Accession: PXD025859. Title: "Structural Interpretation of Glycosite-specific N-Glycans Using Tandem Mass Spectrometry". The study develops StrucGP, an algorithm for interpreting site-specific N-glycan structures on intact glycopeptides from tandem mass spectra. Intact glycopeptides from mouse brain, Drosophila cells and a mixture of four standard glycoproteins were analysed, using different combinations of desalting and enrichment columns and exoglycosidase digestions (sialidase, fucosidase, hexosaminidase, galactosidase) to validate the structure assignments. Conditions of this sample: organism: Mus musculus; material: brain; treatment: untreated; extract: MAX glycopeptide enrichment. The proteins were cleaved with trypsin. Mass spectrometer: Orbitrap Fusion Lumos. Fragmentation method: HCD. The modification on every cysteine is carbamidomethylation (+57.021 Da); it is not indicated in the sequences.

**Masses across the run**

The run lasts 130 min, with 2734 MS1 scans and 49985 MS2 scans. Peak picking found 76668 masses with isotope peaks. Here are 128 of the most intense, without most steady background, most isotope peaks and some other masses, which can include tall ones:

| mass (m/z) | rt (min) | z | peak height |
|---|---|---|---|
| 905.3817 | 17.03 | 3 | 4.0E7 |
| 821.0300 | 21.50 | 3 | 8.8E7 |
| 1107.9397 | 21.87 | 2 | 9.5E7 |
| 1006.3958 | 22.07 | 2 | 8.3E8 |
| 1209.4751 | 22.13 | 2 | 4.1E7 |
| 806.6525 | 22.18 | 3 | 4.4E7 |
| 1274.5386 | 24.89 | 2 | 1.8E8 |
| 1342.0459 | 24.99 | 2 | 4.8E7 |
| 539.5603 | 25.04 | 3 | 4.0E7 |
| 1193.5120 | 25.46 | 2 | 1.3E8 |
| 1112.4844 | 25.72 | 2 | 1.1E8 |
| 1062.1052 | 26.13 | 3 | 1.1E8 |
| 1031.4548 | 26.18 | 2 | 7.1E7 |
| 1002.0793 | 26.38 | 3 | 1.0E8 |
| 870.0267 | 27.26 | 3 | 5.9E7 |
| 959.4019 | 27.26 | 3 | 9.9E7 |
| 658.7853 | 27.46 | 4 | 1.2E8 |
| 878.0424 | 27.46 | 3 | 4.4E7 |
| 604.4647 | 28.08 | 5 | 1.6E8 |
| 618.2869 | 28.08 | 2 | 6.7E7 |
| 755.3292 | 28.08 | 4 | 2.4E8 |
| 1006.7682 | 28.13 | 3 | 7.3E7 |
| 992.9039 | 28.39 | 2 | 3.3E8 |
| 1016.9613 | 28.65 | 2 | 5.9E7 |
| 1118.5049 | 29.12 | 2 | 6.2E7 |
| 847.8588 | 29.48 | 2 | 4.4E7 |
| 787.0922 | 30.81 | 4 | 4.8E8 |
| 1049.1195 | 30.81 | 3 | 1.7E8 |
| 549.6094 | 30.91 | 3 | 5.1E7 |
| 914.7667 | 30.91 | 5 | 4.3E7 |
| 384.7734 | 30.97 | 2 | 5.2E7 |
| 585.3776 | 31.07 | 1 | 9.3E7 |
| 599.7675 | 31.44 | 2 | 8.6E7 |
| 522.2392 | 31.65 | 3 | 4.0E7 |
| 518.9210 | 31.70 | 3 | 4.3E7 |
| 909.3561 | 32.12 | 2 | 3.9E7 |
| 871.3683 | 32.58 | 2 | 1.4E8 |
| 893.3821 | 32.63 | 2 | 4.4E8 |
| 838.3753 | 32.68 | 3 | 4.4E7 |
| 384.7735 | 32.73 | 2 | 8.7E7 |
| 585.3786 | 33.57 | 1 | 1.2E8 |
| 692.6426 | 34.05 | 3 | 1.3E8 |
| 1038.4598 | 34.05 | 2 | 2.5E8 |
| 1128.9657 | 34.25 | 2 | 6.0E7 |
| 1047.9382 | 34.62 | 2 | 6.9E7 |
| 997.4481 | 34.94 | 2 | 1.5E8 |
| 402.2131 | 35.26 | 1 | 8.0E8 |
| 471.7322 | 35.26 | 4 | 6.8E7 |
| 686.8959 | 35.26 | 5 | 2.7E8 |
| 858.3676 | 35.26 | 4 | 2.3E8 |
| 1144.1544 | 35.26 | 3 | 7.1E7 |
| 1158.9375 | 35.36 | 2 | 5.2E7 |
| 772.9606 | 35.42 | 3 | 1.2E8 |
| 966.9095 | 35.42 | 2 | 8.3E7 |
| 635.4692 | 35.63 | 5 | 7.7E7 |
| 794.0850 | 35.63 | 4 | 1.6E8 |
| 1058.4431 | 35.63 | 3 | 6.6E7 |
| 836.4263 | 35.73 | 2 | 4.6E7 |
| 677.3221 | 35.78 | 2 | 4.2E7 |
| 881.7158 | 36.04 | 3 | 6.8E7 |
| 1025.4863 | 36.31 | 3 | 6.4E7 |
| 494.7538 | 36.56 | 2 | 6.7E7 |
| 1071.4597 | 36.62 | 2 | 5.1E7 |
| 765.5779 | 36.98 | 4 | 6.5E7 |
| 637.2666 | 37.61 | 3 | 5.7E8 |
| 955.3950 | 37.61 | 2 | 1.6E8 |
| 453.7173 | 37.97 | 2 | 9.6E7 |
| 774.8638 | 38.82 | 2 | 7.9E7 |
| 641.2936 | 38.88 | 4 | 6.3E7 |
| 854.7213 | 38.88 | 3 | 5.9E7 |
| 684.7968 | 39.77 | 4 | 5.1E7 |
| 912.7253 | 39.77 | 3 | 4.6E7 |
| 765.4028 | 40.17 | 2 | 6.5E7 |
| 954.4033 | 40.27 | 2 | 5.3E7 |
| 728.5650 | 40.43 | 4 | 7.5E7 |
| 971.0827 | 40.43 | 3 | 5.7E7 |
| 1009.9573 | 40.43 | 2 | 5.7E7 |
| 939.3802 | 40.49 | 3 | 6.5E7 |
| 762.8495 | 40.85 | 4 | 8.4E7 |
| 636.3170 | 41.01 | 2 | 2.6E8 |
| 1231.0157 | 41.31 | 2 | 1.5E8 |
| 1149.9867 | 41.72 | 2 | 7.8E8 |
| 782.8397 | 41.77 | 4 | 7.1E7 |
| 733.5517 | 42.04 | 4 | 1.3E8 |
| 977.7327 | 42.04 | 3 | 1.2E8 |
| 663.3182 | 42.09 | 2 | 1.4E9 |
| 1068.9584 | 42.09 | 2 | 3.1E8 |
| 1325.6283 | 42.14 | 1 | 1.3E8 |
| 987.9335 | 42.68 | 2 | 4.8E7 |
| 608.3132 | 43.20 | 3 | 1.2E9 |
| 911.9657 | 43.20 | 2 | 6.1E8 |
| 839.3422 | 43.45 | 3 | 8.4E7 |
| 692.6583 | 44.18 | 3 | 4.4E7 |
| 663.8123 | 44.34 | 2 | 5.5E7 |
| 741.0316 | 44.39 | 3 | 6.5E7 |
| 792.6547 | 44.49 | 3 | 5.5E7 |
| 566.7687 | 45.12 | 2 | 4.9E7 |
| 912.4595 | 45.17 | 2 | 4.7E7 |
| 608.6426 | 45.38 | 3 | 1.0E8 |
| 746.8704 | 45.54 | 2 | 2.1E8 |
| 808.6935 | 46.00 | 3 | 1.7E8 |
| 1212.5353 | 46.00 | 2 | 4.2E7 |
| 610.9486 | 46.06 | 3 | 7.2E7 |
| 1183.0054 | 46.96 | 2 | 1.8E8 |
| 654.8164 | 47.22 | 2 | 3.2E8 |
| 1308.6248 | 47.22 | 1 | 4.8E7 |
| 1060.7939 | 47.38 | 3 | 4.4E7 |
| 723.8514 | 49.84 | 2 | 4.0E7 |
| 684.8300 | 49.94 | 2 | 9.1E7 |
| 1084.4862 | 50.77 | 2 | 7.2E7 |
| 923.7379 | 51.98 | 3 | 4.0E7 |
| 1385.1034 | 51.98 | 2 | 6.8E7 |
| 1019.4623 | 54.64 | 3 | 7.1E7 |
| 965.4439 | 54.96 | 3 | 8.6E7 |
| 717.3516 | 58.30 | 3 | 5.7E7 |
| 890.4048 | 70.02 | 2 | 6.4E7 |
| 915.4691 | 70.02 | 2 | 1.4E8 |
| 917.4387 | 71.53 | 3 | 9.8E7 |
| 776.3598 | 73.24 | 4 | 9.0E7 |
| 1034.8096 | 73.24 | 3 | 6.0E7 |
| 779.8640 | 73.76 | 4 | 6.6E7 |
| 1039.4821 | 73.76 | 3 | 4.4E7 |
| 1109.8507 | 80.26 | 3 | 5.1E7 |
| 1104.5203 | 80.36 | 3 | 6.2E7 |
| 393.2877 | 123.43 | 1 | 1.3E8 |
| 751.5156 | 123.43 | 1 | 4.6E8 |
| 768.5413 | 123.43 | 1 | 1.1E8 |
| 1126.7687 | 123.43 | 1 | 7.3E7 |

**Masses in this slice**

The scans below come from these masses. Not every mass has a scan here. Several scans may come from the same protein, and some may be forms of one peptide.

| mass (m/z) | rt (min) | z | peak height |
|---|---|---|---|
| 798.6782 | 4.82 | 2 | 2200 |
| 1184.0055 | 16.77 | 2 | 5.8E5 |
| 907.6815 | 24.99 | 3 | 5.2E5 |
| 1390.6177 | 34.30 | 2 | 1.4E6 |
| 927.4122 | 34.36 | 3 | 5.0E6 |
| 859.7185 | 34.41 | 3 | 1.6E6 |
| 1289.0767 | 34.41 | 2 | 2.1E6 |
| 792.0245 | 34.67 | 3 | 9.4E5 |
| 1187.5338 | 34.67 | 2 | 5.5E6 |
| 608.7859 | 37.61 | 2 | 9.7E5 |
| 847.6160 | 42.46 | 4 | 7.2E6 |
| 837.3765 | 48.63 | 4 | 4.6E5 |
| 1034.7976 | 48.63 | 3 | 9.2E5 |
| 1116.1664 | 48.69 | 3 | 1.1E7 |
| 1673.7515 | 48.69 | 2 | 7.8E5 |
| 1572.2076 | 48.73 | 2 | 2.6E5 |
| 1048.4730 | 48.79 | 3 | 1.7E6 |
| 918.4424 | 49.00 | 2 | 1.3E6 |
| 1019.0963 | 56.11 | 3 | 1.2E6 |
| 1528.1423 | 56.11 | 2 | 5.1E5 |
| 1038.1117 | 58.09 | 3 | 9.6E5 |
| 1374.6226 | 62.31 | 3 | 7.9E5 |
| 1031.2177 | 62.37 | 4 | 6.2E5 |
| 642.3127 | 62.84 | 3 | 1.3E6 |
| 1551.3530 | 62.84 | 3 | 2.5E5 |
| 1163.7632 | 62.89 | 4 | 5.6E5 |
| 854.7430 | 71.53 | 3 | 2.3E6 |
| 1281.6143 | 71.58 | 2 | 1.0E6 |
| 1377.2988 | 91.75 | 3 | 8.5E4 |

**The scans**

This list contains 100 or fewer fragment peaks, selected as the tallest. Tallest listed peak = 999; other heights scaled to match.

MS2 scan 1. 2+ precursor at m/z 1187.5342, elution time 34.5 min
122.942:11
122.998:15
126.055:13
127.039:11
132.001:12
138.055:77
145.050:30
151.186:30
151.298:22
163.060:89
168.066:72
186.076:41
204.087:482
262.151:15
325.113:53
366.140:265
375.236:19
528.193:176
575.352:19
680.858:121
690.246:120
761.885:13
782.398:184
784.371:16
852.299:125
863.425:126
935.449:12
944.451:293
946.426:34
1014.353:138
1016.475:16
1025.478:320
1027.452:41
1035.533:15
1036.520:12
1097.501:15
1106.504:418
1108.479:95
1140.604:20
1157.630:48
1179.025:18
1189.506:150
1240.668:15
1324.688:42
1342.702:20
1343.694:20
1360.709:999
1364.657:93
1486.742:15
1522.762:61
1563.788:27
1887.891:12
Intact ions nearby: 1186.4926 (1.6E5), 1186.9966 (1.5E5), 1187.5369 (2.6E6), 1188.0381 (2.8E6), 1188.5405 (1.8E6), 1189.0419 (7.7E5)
Interpretation: NPN[+1216.4229]GTVTVISR [probable, 90%]
Source protein: Nectin-1 (Nectin1, Q9JKF6)
Identified fragments:
* 262.15 = y2
* 375.24 = y3
* 575.35 = y5
* 138.06 = ox HexNAc fragment
* 168.07 = ox HexNAc-2H2O
* 186.08 = ox HexNAc-H2O
* 204.09 = ox HexNAc
* 366.14 = ox HexHexNAc
* 528.19 = ox Hex2HexNAc
* 680.86 = Y1++
* 782.40 = Y2++
* 863.43 = Y3++
* 944.45 = Y4++
* 1025.48 = Y5++
* 1157.63 = Y0
* 1360.71 = Y1
* 1563.79 = Y2
* 1887.89 = Y4

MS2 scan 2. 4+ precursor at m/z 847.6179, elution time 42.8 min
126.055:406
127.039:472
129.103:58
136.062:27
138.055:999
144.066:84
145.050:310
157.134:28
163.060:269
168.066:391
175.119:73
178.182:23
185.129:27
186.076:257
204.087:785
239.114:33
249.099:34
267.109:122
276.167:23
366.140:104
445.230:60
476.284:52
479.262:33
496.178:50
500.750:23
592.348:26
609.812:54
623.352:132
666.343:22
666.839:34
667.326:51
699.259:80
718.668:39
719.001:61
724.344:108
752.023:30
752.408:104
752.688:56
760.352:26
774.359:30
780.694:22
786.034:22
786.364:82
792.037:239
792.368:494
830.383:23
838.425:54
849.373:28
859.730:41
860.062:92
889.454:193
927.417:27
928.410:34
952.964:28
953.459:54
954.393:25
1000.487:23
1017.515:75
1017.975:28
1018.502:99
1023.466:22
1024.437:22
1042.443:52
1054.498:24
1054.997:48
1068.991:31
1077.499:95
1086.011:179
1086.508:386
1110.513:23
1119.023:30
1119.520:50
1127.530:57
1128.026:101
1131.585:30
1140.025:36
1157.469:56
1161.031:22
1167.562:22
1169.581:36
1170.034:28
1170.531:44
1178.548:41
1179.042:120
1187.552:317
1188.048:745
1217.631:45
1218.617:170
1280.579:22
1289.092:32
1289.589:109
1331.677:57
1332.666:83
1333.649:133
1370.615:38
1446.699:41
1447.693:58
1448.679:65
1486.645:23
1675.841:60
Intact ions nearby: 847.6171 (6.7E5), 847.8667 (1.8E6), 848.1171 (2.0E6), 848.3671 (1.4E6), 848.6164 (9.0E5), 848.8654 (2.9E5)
Interpretation: no confident match

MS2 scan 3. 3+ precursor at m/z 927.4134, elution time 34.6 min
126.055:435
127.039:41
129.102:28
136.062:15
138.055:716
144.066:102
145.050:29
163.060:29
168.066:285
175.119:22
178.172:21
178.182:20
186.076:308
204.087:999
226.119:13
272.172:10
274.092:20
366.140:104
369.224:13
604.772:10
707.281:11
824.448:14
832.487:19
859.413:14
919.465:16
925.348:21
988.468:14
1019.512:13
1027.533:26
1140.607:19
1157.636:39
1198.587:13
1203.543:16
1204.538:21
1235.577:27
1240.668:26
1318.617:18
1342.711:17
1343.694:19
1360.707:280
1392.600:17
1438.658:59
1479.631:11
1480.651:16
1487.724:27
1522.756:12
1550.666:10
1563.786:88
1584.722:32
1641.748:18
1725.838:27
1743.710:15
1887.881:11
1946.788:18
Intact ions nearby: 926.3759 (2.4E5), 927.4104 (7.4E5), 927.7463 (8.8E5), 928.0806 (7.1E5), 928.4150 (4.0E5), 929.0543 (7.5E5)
Interpretation: NPN[+1622.5816]GTVTVISR [probable, 90%]
Source protein: Nectin-1 (Nectin1, Q9JKF6)
Identified fragments:
* 175.12 = y1
* 832.49 = y8
* 138.06 = ox HexNAc fragment
* 144.07 = ox HexNAc fragment
* 168.07 = ox HexNAc-2H2O
* 186.08 = ox HexNAc-H2O
* 204.09 = ox HexNAc
* 366.14 = ox HexHexNAc
* 1157.64 = Y0
* 1360.71 = Y1
* 1563.79 = Y2
* 1725.84 = Y3
* 1887.88 = Y4

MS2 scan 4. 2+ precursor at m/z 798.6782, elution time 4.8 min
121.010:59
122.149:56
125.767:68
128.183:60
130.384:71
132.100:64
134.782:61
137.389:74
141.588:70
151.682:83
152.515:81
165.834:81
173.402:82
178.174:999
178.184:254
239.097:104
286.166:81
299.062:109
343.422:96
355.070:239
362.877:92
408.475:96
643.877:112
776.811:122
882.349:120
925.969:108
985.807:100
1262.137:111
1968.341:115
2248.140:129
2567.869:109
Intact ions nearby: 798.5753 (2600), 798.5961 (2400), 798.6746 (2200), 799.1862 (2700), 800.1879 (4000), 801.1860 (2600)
Interpretation: unassigned

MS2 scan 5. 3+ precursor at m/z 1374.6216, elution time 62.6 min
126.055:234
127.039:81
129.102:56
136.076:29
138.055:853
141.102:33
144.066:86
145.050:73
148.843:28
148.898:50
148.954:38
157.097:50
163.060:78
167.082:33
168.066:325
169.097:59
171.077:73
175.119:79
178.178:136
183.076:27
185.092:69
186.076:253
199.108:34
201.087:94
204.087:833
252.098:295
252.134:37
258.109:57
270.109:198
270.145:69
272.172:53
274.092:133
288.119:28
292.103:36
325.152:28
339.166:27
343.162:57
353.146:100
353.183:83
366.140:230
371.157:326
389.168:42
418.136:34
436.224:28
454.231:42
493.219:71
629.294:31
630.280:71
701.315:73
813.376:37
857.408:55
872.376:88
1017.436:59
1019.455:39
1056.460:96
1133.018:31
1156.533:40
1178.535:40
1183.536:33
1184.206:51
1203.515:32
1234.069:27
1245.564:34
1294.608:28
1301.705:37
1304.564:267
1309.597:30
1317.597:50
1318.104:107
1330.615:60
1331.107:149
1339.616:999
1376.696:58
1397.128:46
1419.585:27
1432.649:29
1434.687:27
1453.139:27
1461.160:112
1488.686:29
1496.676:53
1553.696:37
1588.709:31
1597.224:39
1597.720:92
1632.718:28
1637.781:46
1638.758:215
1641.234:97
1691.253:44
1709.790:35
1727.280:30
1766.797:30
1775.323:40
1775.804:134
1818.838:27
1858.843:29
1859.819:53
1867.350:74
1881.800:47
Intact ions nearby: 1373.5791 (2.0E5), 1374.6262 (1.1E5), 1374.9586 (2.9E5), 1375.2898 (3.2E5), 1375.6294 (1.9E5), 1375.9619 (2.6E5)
Interpretation: [+42.0106]-ASSTPSPATSSNAGADPNTTNLRPTTYDTWCGVAHGCTR [secure, 99%]
Source protein: Glutamate decarboxylase 1 (Gad1, P48318)
Identified fragments:
* 175.12 = y1
* 493.22 = y4
* 630.28 = y5
* 701.32 = y6
* 857.41 = y8
* 1017.44 = y9
* 1203.52 = y10
* 1304.56 = y11
* 1419.59 = y12
* 1881.80 = y16
* 1019.46 = y17++
* 1133.02 = y19++
* 1183.54 = y20++
* 1234.07 = y21++
* 1339.62 = y23++
* 1397.13 = y24++
* 1432.65 = y25++
* 1461.16 = y26++
* 1496.68 = y27++
* 1553.70 = y28++
* 1597.22 = y29++
* 1691.25 = y31++
* 1867.35 = y35++
* 201.09 = b2
* 288.12 = b3
* 389.17 = b4
* 1330.62 = y23-H2O++
* 1331.11 = y23-NH3++
* 1588.71 = y29-NH3++
* 1766.80 = y33-NH3++
* 1858.84 = y35-NH3++
* 183.08 = b2-H2O
* 270.11 = b3-H2O
* 371.16 = b4-H2O
* 252.13 = int PAT-H2O
* 270.15 = int PAT
* 353.18 = int PSPA
* 454.23 = int PSPAT
* 136.08 = Imm-Y
* 1597.72 = y29++ M+1

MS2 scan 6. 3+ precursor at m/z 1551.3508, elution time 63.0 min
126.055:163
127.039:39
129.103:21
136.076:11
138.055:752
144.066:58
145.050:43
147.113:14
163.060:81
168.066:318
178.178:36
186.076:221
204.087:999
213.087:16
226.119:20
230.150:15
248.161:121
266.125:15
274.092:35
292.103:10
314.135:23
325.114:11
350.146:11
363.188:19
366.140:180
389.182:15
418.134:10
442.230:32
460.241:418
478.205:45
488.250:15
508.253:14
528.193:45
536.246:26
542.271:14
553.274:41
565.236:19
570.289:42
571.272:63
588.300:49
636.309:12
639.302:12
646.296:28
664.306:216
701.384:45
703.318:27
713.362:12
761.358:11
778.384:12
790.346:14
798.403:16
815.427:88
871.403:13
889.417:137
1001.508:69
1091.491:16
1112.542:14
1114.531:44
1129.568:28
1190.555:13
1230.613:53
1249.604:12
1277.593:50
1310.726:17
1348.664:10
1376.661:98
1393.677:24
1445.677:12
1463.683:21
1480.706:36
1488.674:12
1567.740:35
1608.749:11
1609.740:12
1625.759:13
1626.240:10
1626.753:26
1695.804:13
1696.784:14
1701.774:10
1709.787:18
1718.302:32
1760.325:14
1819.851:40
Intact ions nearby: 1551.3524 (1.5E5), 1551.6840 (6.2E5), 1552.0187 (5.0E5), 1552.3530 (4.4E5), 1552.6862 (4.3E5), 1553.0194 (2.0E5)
Interpretation: VSPDHQPQPQYVSYNQSSYTQWNLQPDTK, glycosylated (about 1216 Da of glycan, composition uncertain) [probable, 90%]
Source protein: Neural cell adhesion molecule L1 (L1cam, P11627)
Identified fragments:
* 147.11 = y1
* 248.16 = y2
* 363.19 = y3
* 460.24 = y4
* 588.30 = y5
* 701.38 = y6
* 815.43 = y7
* 1001.51 = y8
* 1129.57 = y9
* 1230.61 = y10
* 1393.68 = y11
* 1480.71 = y12
* 1567.74 = y13
* 1695.80 = y14
* 536.25 = b5
* 664.31 = b6
* 761.36 = b7
* 889.42 = b8
* 1114.53 = b10
* 1277.59 = b11
* 639.30 = b11++
* 1376.66 = b12
* 1463.68 = b13
* 1626.75 = b14
* 1488.67 = b25++
* 129.10 = y1-H2O
* 230.15 = y2-H2O
* 442.23 = y4-H2O
* 570.29 = y5-H2O
* 571.27 = y5-NH3
* 798.40 = y7-NH3
* 1112.54 = y9-NH3
* 646.30 = b6-H2O
* 871.40 = b8-H2O
* 1445.68 = b13-H2O
* 1608.75 = b14-H2O
* 1609.74 = b14-NH3
* 508.25 = a5
* 636.31 = a6
* 1249.60 = a11
* 1348.66 = a12
* 138.06 = ox HexNAc fragment
* 144.07 = ox HexNAc fragment
* 168.07 = ox HexNAc-2H2O
* 186.08 = ox HexNAc-H2O
* 204.09 = ox HexNAc
* 366.14 = ox HexHexNAc
* 528.19 = ox Hex2HexNAc
* 1718.30 = Y0++
* 1819.85 = Y1++
* 213.09 = int PD
* 226.12 = int QP
* 266.13 = int HQ
* 314.14 = int PDT
* 350.15 = int PDH
* 389.18 = int PQY
* 478.21 = int PDHQ
* 488.25 = int PQYV
* 542.27 = int QWNL
* 703.32 = int PDHQPQ
* 713.36 = int PQPQYV
* 136.08 = Imm-Y

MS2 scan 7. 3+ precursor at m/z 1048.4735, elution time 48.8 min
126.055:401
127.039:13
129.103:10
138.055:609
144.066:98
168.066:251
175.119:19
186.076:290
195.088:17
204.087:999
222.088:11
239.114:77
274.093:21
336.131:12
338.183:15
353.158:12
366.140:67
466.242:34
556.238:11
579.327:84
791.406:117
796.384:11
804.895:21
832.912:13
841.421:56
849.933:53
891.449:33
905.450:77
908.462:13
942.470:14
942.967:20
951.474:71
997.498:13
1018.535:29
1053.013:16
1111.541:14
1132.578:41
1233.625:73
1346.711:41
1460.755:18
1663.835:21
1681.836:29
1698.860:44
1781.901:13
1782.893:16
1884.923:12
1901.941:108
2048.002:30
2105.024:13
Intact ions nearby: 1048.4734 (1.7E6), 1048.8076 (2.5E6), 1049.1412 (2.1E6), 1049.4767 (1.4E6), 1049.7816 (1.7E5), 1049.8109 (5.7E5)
Interpretation: THN[+1444.5339]LTNLNPDLQYR [probable, 90%]
Source protein: Neural cell adhesion molecule L1 (L1cam, P11627)
Identified fragments:
* 175.12 = y1
* 338.18 = y2
* 579.33 = y4
* 791.41 = y6
* 905.45 = y7
* 1018.54 = y8
* 1132.58 = y9
* 1346.71 = y11
* 1460.76 = y12
* 239.11 = b2
* 353.16 = b3
* 466.24 = b4
* 908.46 = b8
* 1233.63 = b11
* 336.13 = b3-NH3
* 138.06 = ox HexNAc fragment
* 144.07 = ox HexNAc fragment
* 168.07 = ox HexNAc-2H2O
* 186.08 = ox HexNAc-H2O
* 204.09 = ox HexNAc
* 366.14 = ox HexHexNAc
* 849.93 = Y0++
* 951.47 = Y1++
* 1053.01 = Y2++
* 1698.86 = Y0
* 1901.94 = Y1
* 2048.00 = Y1+Fuc
* 2105.02 = Y2

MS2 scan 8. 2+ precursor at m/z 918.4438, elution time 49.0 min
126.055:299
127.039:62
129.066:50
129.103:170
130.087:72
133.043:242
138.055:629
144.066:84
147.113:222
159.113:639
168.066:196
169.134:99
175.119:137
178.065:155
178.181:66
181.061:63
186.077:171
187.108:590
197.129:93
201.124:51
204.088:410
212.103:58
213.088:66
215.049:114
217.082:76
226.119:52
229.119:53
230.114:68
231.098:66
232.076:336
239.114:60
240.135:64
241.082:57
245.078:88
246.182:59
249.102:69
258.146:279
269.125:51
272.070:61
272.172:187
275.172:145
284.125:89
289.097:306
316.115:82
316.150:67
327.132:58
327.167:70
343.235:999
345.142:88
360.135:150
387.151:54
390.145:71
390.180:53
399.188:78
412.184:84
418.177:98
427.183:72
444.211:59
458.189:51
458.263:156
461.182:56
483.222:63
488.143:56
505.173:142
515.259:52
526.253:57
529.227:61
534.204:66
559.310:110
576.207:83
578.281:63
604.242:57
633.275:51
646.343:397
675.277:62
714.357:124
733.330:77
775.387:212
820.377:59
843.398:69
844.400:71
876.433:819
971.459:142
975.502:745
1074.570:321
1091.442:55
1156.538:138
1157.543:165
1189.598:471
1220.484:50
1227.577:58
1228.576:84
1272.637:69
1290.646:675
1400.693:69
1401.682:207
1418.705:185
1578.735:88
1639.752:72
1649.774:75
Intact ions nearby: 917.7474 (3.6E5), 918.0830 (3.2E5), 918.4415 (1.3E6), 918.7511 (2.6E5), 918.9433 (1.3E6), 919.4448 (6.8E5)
Interpretation: SVACQTDVVTESTDPVK [secure, 99%]
Source protein: Cortactin-binding protein 2 (Cttnbp2, B9EJA2)
Identified fragments:
* 147.11 = y1
* 246.18 = y2
* 343.24 = y3
* 458.26 = y4
* 559.31 = y5
* 646.34 = y6
* 775.39 = y7
* 876.43 = y8
* 975.50 = y9
* 1074.57 = y10
* 1189.60 = y11
* 1290.65 = y12
* 1418.71 = y13
* 1578.74 = y14
* 1649.77 = y15
* 187.11 = b2
* 258.15 = b3
* 418.18 = b4
* 129.10 = y1-H2O
* 130.09 = y1-NH3
* 1272.64 = y12-H2O
* 1400.69 = y13-H2O
* 1401.68 = y13-NH3
* 240.14 = b3-H2O
* 159.11 = a2
* 390.18 = a4
* 169.13 = int PV-CO
* 197.13 = int PV
* 201.12 = int VT
* 212.10 = int QT-H2O
* 213.09 = int DP
* 217.08 = int TD
* 230.11 = int QT
* 231.10 = int TE
* 232.08 = int AC
* 289.10 = int CQ
* 316.15 = int TDV
* 327.13 = int QTD-H2O
* 345.14 = int QTD
* 360.14 = int ACQ
* 390.15 = int CQT
* 444.21 = int QTDV
* 461.18 = int ACQT
* 505.17 = int CQTD
* 133.04 = Imm-C(cam)
Probably mixed in: DEAAAAAGGEGAAAPGEQAGGAGAEGAAGGEPR (3+), giving y1 175.12, b2 245.08, y2 272.17, b3 316.12, b4 387.15, b5 458.19, y5 515.26, b6 529.23, y8 714.36, y9 843.40, y11 971.46, y14 1156.54, y15 1227.58

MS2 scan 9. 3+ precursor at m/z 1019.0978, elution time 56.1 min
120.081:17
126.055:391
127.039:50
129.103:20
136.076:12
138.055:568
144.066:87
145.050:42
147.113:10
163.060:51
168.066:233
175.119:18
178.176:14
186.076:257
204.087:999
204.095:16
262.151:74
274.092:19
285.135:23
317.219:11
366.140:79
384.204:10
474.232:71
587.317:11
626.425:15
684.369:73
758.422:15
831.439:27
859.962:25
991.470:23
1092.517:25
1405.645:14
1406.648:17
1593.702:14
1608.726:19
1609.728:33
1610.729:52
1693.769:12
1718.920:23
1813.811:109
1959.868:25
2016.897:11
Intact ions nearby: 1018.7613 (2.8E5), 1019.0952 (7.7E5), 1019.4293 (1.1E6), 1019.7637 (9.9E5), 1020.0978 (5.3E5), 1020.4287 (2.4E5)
Interpretation: FEN[+1444.5339]QTCFPLPDSR [probable, 90%]
Source protein: Versican core protein (Vcan, Q62059)
Identified fragments:
* 175.12 = y1
* 262.15 = y2
* 474.23 = y4
* 587.32 = y5
* 684.37 = y6
* 831.44 = y7
* 991.47 = y8
* 1092.52 = y9
* 138.06 = ox HexNAc fragment
* 144.07 = ox HexNAc fragment
* 168.07 = ox HexNAc-2H2O
* 186.08 = ox HexNAc-H2O
* 204.09 = ox HexNAc
* 366.14 = ox HexHexNAc
* 1610.73 = Y0
* 1813.81 = Y1
* 1959.87 = Y1+Fuc
* 2016.90 = Y2
* 120.08 = Imm-F

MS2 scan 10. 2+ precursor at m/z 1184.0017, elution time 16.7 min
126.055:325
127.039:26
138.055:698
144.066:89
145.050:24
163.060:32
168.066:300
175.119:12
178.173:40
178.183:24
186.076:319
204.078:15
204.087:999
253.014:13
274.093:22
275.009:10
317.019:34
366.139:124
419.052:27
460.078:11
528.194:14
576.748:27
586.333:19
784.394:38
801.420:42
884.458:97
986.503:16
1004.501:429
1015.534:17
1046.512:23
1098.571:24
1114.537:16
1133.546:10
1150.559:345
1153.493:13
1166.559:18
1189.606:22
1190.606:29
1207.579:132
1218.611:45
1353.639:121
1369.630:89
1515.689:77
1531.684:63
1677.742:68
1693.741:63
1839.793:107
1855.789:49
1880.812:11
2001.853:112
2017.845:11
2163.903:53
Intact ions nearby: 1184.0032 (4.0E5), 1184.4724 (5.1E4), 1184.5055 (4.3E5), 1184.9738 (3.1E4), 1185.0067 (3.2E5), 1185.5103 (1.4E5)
Interpretation: TN[+1565.5601]GTGPVR [probable, 90%]
Source protein: Neural cell adhesion molecule L1 (L1cam, P11627)
Identified fragments:
* 175.12 = y1
* 586.33 = y6
* 138.06 = ox HexNAc fragment
* 144.07 = ox HexNAc fragment
* 168.07 = ox HexNAc-2H2O
* 186.08 = ox HexNAc-H2O
* 204.09 = ox HexNAc
* 366.14 = ox HexHexNAc
* 528.19 = ox Hex2HexNAc
* 801.42 = Y0
* 1004.50 = Y1
* 1150.56 = Y1+Fuc
* 1207.58 = Y2
* 1353.64 = Y2+Fuc
* 1369.63 = Y3
* 1531.68 = Y4
* 1693.74 = Y5

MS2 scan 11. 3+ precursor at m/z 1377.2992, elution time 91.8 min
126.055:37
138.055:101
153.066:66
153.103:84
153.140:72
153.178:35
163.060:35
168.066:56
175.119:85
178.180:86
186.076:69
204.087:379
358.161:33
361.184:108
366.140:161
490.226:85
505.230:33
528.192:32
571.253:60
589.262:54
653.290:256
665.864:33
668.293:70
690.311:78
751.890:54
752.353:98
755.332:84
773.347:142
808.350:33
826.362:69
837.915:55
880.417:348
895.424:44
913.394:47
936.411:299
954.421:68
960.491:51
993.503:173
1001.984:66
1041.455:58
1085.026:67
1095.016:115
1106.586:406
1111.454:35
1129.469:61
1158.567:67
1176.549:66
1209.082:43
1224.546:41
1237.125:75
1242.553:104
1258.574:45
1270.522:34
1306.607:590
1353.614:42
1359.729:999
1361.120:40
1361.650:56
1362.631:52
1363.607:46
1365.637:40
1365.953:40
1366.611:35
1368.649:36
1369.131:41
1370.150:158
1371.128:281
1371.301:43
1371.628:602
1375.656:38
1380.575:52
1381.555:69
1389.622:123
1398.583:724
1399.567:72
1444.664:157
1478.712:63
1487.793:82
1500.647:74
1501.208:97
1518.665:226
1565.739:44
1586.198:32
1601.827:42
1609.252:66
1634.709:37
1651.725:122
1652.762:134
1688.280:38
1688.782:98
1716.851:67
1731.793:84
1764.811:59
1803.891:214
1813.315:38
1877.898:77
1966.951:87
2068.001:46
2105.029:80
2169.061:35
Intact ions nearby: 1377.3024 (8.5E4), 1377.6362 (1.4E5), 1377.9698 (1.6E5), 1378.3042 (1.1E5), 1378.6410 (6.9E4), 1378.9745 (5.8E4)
Interpretation: LEDFYSASSELFEPYYGEGGVDGDGDITRPENINAFR [secure, 99%]
Source protein: Cap-specific mRNA (nucleoside-2'-O-)-methyltransferase 1 (Cmtr1, Q9DBC3)
Identified fragments:
* 175.12 = y1
* 960.49 = y8
* 665.86 = y11++
* 751.89 = y13++
* 837.92 = y15++
* 895.42 = y16++
* 1001.98 = y19++
* 1095.02 = y21++
* 1176.55 = y22++
* 1306.61 = y24++
* 1371.13 = y25++
* 1444.66 = y26++
* 1501.21 = y27++
* 1565.74 = y28++
* 1609.25 = y29++
* 1652.76 = y30++
* 1688.28 = y31++
* 1731.79 = y32++
* 1813.32 = y33++
* 358.16 = b3
* 505.23 = b4
* 668.29 = b5
* 755.33 = b6
* 826.36 = b7
* 913.39 = b8
* 1129.47 = b10
* 1242.55 = b11
* 1389.62 = b12
* 1518.67 = b13
* 808.35 = b7-H2O
* 1111.45 = b10-H2O
* 1224.55 = b11-H2O
* 1500.65 = b13-H2O
* 1371.30 = p-H2O+++
* 1371.63 = p-NH3+++
* 1688.78 = y31++ M+1

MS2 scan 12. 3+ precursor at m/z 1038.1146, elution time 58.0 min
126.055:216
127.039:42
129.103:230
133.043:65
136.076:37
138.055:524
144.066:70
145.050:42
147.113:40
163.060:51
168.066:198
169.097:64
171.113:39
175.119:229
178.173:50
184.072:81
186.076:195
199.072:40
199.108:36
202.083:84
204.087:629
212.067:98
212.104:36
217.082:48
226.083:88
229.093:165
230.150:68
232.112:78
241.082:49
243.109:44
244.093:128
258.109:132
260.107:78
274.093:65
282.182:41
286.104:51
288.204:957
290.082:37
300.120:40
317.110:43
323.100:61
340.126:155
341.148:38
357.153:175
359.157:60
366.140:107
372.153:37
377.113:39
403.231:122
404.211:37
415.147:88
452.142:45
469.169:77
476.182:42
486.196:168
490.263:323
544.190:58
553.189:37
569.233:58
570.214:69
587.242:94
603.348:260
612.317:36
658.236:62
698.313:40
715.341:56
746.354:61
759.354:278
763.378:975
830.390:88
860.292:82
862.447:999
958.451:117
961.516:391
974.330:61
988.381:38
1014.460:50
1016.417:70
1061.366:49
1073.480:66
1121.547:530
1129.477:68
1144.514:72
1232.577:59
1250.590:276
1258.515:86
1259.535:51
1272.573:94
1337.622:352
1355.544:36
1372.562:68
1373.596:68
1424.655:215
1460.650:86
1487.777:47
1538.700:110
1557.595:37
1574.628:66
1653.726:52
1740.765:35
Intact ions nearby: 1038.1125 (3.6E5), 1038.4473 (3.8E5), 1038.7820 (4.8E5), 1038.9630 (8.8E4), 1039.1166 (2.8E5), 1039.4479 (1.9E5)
Interpretation: NNQETKPSDDENSDNSSECVVCLSDLR [secure, 99%]
Source protein: E3 ubiquitin-protein ligase MGRN1 (Mgrn1, Q9D074)
Identified fragments:
* 175.12 = y1
* 288.20 = y2
* 403.23 = y3
* 490.26 = y4
* 603.35 = y5
* 763.38 = y6
* 862.45 = y7
* 961.52 = y8
* 1121.55 = y9
* 1250.59 = y10
* 1337.62 = y11
* 1424.66 = y12
* 1538.70 = y13
* 1653.73 = y14
* 1740.77 = y15
* 229.09 = b2
* 357.15 = b3
* 486.20 = b4
* 587.24 = b5
* 715.34 = b6
* 1014.46 = b9
* 1129.48 = b10
* 1258.52 = b11
* 1372.56 = b12
* 1574.63 = b14
* 1355.54 = b24++
* 746.35 = y6-NH3
* 1232.58 = y10-H2O
* 212.07 = b2-NH3
* 340.13 = b3-NH3
* 469.17 = b4-NH3
* 569.23 = b5-H2O
* 570.21 = b5-NH3
* 698.31 = b6-NH3
* 1557.60 = b14-NH3
* 184.07 = int NS-H2O
* 199.07 = int SE-H2O
* 202.08 = int NS
* 217.08 = int SE
* 226.08 = int EN-H2O
* 230.15 = int TK
* 232.11 = int CV-CO
* 243.11 = int NQ
* 244.09 = int EN
* 258.11 = int QE
* 260.11 = int CV
* 290.08 = int EC
* 300.12 = int PSD
* 317.11 = int NSD
* 341.15 = int QET-H2O
* 359.16 = int QET
* 372.15 = int NQE
* 377.11 = int SEC
* 415.15 = int PSDD
* 476.18 = int SECV
* 544.19 = int PSDDE
* 658.24 = int PSDDEN
* 133.04 = Imm-C(cam)

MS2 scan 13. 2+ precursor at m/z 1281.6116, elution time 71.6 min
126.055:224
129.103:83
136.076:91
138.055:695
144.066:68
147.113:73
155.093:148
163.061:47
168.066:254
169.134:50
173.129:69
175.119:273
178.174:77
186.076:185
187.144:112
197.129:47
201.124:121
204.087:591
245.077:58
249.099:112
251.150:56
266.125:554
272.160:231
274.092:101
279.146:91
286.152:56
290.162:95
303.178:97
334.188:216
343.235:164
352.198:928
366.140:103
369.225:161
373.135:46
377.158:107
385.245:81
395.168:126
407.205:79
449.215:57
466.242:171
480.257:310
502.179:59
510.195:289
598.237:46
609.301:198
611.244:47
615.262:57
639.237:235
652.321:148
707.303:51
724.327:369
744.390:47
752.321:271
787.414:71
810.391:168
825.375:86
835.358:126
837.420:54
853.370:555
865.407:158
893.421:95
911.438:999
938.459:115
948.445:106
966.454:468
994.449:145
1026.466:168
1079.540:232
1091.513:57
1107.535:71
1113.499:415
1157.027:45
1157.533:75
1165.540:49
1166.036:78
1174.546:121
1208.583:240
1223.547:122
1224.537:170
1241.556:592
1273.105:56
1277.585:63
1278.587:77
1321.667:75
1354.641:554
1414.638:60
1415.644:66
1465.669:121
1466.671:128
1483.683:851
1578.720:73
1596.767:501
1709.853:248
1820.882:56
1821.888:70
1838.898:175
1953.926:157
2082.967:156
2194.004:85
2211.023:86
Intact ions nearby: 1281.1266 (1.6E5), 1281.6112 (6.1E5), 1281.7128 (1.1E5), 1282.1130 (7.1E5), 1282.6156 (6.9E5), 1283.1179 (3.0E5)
Interpretation: TIHQEDELIEIQSDTGTWYQR [secure, 99%]
Source protein: Synaptic vesicle glycoprotein 2A (Sv2a, Q9JIS5)
Identified fragments:
* 175.12 = y1
* 303.18 = y2
* 466.24 = y3
* 652.32 = y4
* 810.39 = y6
* 911.44 = y7
* 1026.47 = y8
* 1113.50 = y9
* 1241.56 = y10
* 1354.64 = y11
* 1483.68 = y12
* 1596.77 = y13
* 1709.85 = y14
* 1838.90 = y15
* 1953.93 = y16
* 2082.97 = y17
* 2211.02 = y18
* 1174.55 = y19++
* 352.20 = b3
* 480.26 = b4
* 609.30 = b5
* 724.33 = b6
* 853.37 = b7
* 966.45 = b8
* 1079.54 = b9
* 1208.58 = b10
* 1321.67 = b11
* 286.15 = y2-NH3
* 449.22 = y3-NH3
* 893.42 = y7-H2O
* 1223.55 = y10-H2O
* 1224.54 = y10-NH3
* 1465.67 = y12-H2O
* 1820.88 = y15-H2O
* 2194.00 = y18-NH3
* 1165.54 = y19-H2O++
* 1166.04 = y19-NH3++
* 197.13 = b2-H2O
* 334.19 = b3-H2O
* 707.30 = b6-NH3
* 835.36 = b7-H2O
* 948.45 = b8-H2O
* 187.14 = a2
* 825.38 = a7
* 938.46 = a8
* 1273.11 = p-NH3++
* 245.08 = int ED
* 251.15 = int IH
* 266.13 = int HQ
* 373.14 = int QED
* 377.16 = int HQE-H2O
* 395.17 = int HQE
* 502.18 = int QEDE
* 510.20 = int HQED
* 136.08 = Imm-Y
* 1466.67 = y12-H2O M+1
* 1821.89 = y15-H2O M+1

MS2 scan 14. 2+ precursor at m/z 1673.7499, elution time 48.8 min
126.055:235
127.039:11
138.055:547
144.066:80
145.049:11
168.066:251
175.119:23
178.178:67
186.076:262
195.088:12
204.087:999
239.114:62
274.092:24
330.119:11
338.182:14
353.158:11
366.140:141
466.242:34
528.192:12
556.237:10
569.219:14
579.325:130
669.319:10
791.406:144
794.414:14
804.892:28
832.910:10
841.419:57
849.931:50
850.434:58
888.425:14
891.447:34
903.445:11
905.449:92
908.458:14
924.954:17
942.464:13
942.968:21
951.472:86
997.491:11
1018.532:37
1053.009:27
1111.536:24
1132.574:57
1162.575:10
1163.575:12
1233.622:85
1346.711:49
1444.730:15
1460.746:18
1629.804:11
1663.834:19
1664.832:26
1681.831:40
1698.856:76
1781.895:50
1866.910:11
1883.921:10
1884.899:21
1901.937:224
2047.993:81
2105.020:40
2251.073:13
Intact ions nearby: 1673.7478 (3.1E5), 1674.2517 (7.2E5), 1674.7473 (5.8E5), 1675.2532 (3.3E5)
Interpretation: THN[+1647.6132]LTNLNPDLQYR [probable, 90%]
Source protein: Neural cell adhesion molecule L1 (L1cam, P11627)
Identified fragments:
* 175.12 = y1
* 338.18 = y2
* 579.33 = y4
* 791.41 = y6
* 905.45 = y7
* 1018.53 = y8
* 1132.57 = y9
* 1346.71 = y11
* 1460.75 = y12
* 239.11 = b2
* 353.16 = b3
* 466.24 = b4
* 794.41 = b7
* 908.46 = b8
* 1233.62 = b11
* 888.43 = y7-NH3
* 138.06 = ox HexNAc fragment
* 144.07 = ox HexNAc fragment
* 168.07 = ox HexNAc-2H2O
* 186.08 = ox HexNAc-H2O
* 204.09 = ox HexNAc
* 366.14 = ox HexHexNAc
* 528.19 = ox Hex2HexNAc
* 849.93 = Y0++
* 951.47 = Y1++
* 1053.01 = Y2++
* 1698.86 = Y0
* 1901.94 = Y1
* 2047.99 = Y1+Fuc
* 2105.02 = Y2
* 2251.07 = Y2+Fuc
* 850.43 = Y0++ M+1

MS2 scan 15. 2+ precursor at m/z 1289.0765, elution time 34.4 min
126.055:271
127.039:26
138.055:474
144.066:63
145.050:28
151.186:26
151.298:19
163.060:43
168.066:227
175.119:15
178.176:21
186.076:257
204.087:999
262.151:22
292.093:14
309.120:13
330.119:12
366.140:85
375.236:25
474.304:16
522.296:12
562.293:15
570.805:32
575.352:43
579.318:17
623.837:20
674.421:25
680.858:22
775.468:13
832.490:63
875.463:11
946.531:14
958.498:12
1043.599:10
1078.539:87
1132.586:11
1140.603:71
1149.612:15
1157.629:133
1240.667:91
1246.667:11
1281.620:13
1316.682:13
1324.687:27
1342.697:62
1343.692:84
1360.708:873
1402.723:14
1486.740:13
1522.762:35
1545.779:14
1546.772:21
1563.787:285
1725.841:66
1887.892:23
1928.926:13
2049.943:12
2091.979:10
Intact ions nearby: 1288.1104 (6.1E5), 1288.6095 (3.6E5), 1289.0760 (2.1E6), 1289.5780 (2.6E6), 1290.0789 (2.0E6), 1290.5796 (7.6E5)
Interpretation: NPN[+1419.5022]GTVTVISR [probable, 90%]
Source protein: Nectin-1 (Nectin1, Q9JKF6)
Identified fragments:
* 175.12 = y1
* 262.15 = y2
* 375.24 = y3
* 474.30 = y4
* 575.35 = y5
* 674.42 = y6
* 775.47 = y7
* 832.49 = y8
* 946.53 = y9
* 522.30 = y10++
* 309.12 = b3-NH3
* 138.06 = ox HexNAc fragment
* 144.07 = ox HexNAc fragment
* 168.07 = ox HexNAc-2H2O
* 186.08 = ox HexNAc-H2O
* 204.09 = ox HexNAc
* 366.14 = ox HexHexNAc
* 579.32 = Y0++
* 680.86 = Y1++
* 1157.63 = Y0
* 1360.71 = Y1
* 1563.79 = Y2
* 1725.84 = Y3
* 1887.89 = Y4
* 2049.94 = Y5

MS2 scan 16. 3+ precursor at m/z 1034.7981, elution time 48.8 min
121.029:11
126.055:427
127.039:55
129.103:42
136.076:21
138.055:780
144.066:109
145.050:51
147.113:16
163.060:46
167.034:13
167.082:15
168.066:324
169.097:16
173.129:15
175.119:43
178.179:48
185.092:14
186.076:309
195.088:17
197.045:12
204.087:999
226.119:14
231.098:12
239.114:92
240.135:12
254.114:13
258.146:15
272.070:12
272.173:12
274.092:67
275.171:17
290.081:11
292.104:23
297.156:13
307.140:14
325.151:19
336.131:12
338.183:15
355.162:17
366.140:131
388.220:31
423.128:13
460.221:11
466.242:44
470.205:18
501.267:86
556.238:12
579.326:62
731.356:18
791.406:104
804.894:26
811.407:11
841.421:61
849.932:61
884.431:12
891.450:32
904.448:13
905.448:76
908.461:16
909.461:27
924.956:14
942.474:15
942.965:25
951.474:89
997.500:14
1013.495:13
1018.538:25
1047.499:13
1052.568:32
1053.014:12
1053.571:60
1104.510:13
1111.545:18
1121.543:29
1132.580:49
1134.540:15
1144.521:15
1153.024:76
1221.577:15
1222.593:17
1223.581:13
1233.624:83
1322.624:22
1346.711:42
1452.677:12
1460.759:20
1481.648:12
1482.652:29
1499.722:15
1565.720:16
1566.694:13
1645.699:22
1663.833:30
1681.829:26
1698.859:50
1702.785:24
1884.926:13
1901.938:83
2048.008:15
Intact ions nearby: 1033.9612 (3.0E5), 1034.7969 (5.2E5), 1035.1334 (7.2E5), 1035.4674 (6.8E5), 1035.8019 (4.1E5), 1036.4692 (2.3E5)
Interpretation: THNLTNLNPDLQYR plus an N-glycan near 1404 Da; its composition is open [probable, 90%]
Source protein: Neural cell adhesion molecule L1 (L1cam, P11627)
Identified fragments:
* 175.12 = y1
* 338.18 = y2
* 579.33 = y4
* 791.41 = y6
* 905.45 = y7
* 1018.54 = y8
* 1132.58 = y9
* 1346.71 = y11
* 1460.76 = y12
* 239.11 = b2
* 466.24 = b4
* 908.46 = b8
* 1233.62 = b11
* 336.13 = b3-NH3
* 138.06 = ox HexNAc fragment
* 144.07 = ox HexNAc fragment
* 168.07 = ox HexNAc-2H2O
* 186.08 = ox HexNAc-H2O
* 204.09 = ox HexNAc
* 366.14 = ox HexHexNAc
* 849.93 = Y0++
* 951.47 = Y1++
* 1053.01 = Y2++
* 1698.86 = Y0
* 1901.94 = Y1
* 2048.01 = Y1+Fuc
* 136.08 = Imm-Y

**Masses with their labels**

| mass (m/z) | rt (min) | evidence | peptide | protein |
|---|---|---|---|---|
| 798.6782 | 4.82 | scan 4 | not assigned | - |
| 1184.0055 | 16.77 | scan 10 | TN[+1565.5601]GTGPVR | L1cam |
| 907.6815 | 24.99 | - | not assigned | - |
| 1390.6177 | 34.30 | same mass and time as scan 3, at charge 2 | NPN[+1622.5816]GTVTVISR | Nectin1 |
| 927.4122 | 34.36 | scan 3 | NPN[+1622.5816]GTVTVISR | Nectin1 |
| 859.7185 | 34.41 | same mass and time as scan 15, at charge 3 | NPN[+1419.5022]GTVTVISR | Nectin1 |
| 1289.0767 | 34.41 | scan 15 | NPN[+1419.5022]GTVTVISR | Nectin1 |
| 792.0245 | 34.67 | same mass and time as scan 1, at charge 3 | NPN[+1216.4229]GTVTVISR | Nectin1 |
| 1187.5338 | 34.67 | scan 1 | NPN[+1216.4229]GTVTVISR | Nectin1 |
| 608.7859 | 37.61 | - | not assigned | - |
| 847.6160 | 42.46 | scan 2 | not assigned | - |
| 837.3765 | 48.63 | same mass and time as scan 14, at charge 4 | THN[+1647.6132]LTNLNPDLQYR | L1cam |
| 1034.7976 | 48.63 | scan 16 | THNLTNLNPDLQYR, glycosylated (about 1404 Da of glycan, composition uncertain) | L1cam |
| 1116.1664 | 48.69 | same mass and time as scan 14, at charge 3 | THN[+1647.6132]LTNLNPDLQYR | L1cam |
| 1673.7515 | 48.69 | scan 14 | THN[+1647.6132]LTNLNPDLQYR | L1cam |
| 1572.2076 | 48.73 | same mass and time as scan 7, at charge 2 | THN[+1444.5339]LTNLNPDLQYR | L1cam |
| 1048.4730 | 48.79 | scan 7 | THN[+1444.5339]LTNLNPDLQYR | L1cam |
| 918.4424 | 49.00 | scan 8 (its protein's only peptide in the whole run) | SVACQTDVVTESTDPVK | Cttnbp2 (rests on one peptide) |
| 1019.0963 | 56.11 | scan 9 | FEN[+1444.5339]QTCFPLPDSR | Vcan |
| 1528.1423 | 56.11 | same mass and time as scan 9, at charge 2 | FEN[+1444.5339]QTCFPLPDSR | Vcan |
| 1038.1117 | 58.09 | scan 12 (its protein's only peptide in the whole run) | NNQETKPSDDENSDNSSECVVCLSDLR | Mgrn1 (rests on one peptide) |
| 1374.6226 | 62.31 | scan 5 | [+42.0106]-ASSTPSPATSSNAGADPNTTNLRPTTYDTWCGVAHGCTR | Gad1 |
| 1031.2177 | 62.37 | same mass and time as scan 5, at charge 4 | [+42.0106]-ASSTPSPATSSNAGADPNTTNLRPTTYDTWCGVAHGCTR | Gad1 |
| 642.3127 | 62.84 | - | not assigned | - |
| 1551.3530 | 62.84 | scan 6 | VSPDHQPQPQYVSYNQSSYTQWNLQPDTK carrying about 1216 Da of N-glycan of unsettled composition | L1cam |
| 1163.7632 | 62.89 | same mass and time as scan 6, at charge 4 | VSPDHQPQPQYVSYNQSSYTQWNLQPDTK, glycosylated (about 1216 Da of glycan, composition uncertain) | L1cam |
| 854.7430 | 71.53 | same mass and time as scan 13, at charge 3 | TIHQEDELIEIQSDTGTWYQR | Sv2a |
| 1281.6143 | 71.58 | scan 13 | TIHQEDELIEIQSDTGTWYQR | Sv2a |
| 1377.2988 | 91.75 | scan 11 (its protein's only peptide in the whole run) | LEDFYSASSELFEPYYGEGGVDGDGDITRPENINAFR | Cmtr1 (rests on one peptide) |

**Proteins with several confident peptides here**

- Scans 6, 7, 10, 14 and 16: 3 peptides of Neural cell adhesion molecule L1 (L1cam, P11627). These scans cover residues 976-989, 1059-1087 and 1106-1113 of its 1260 residues.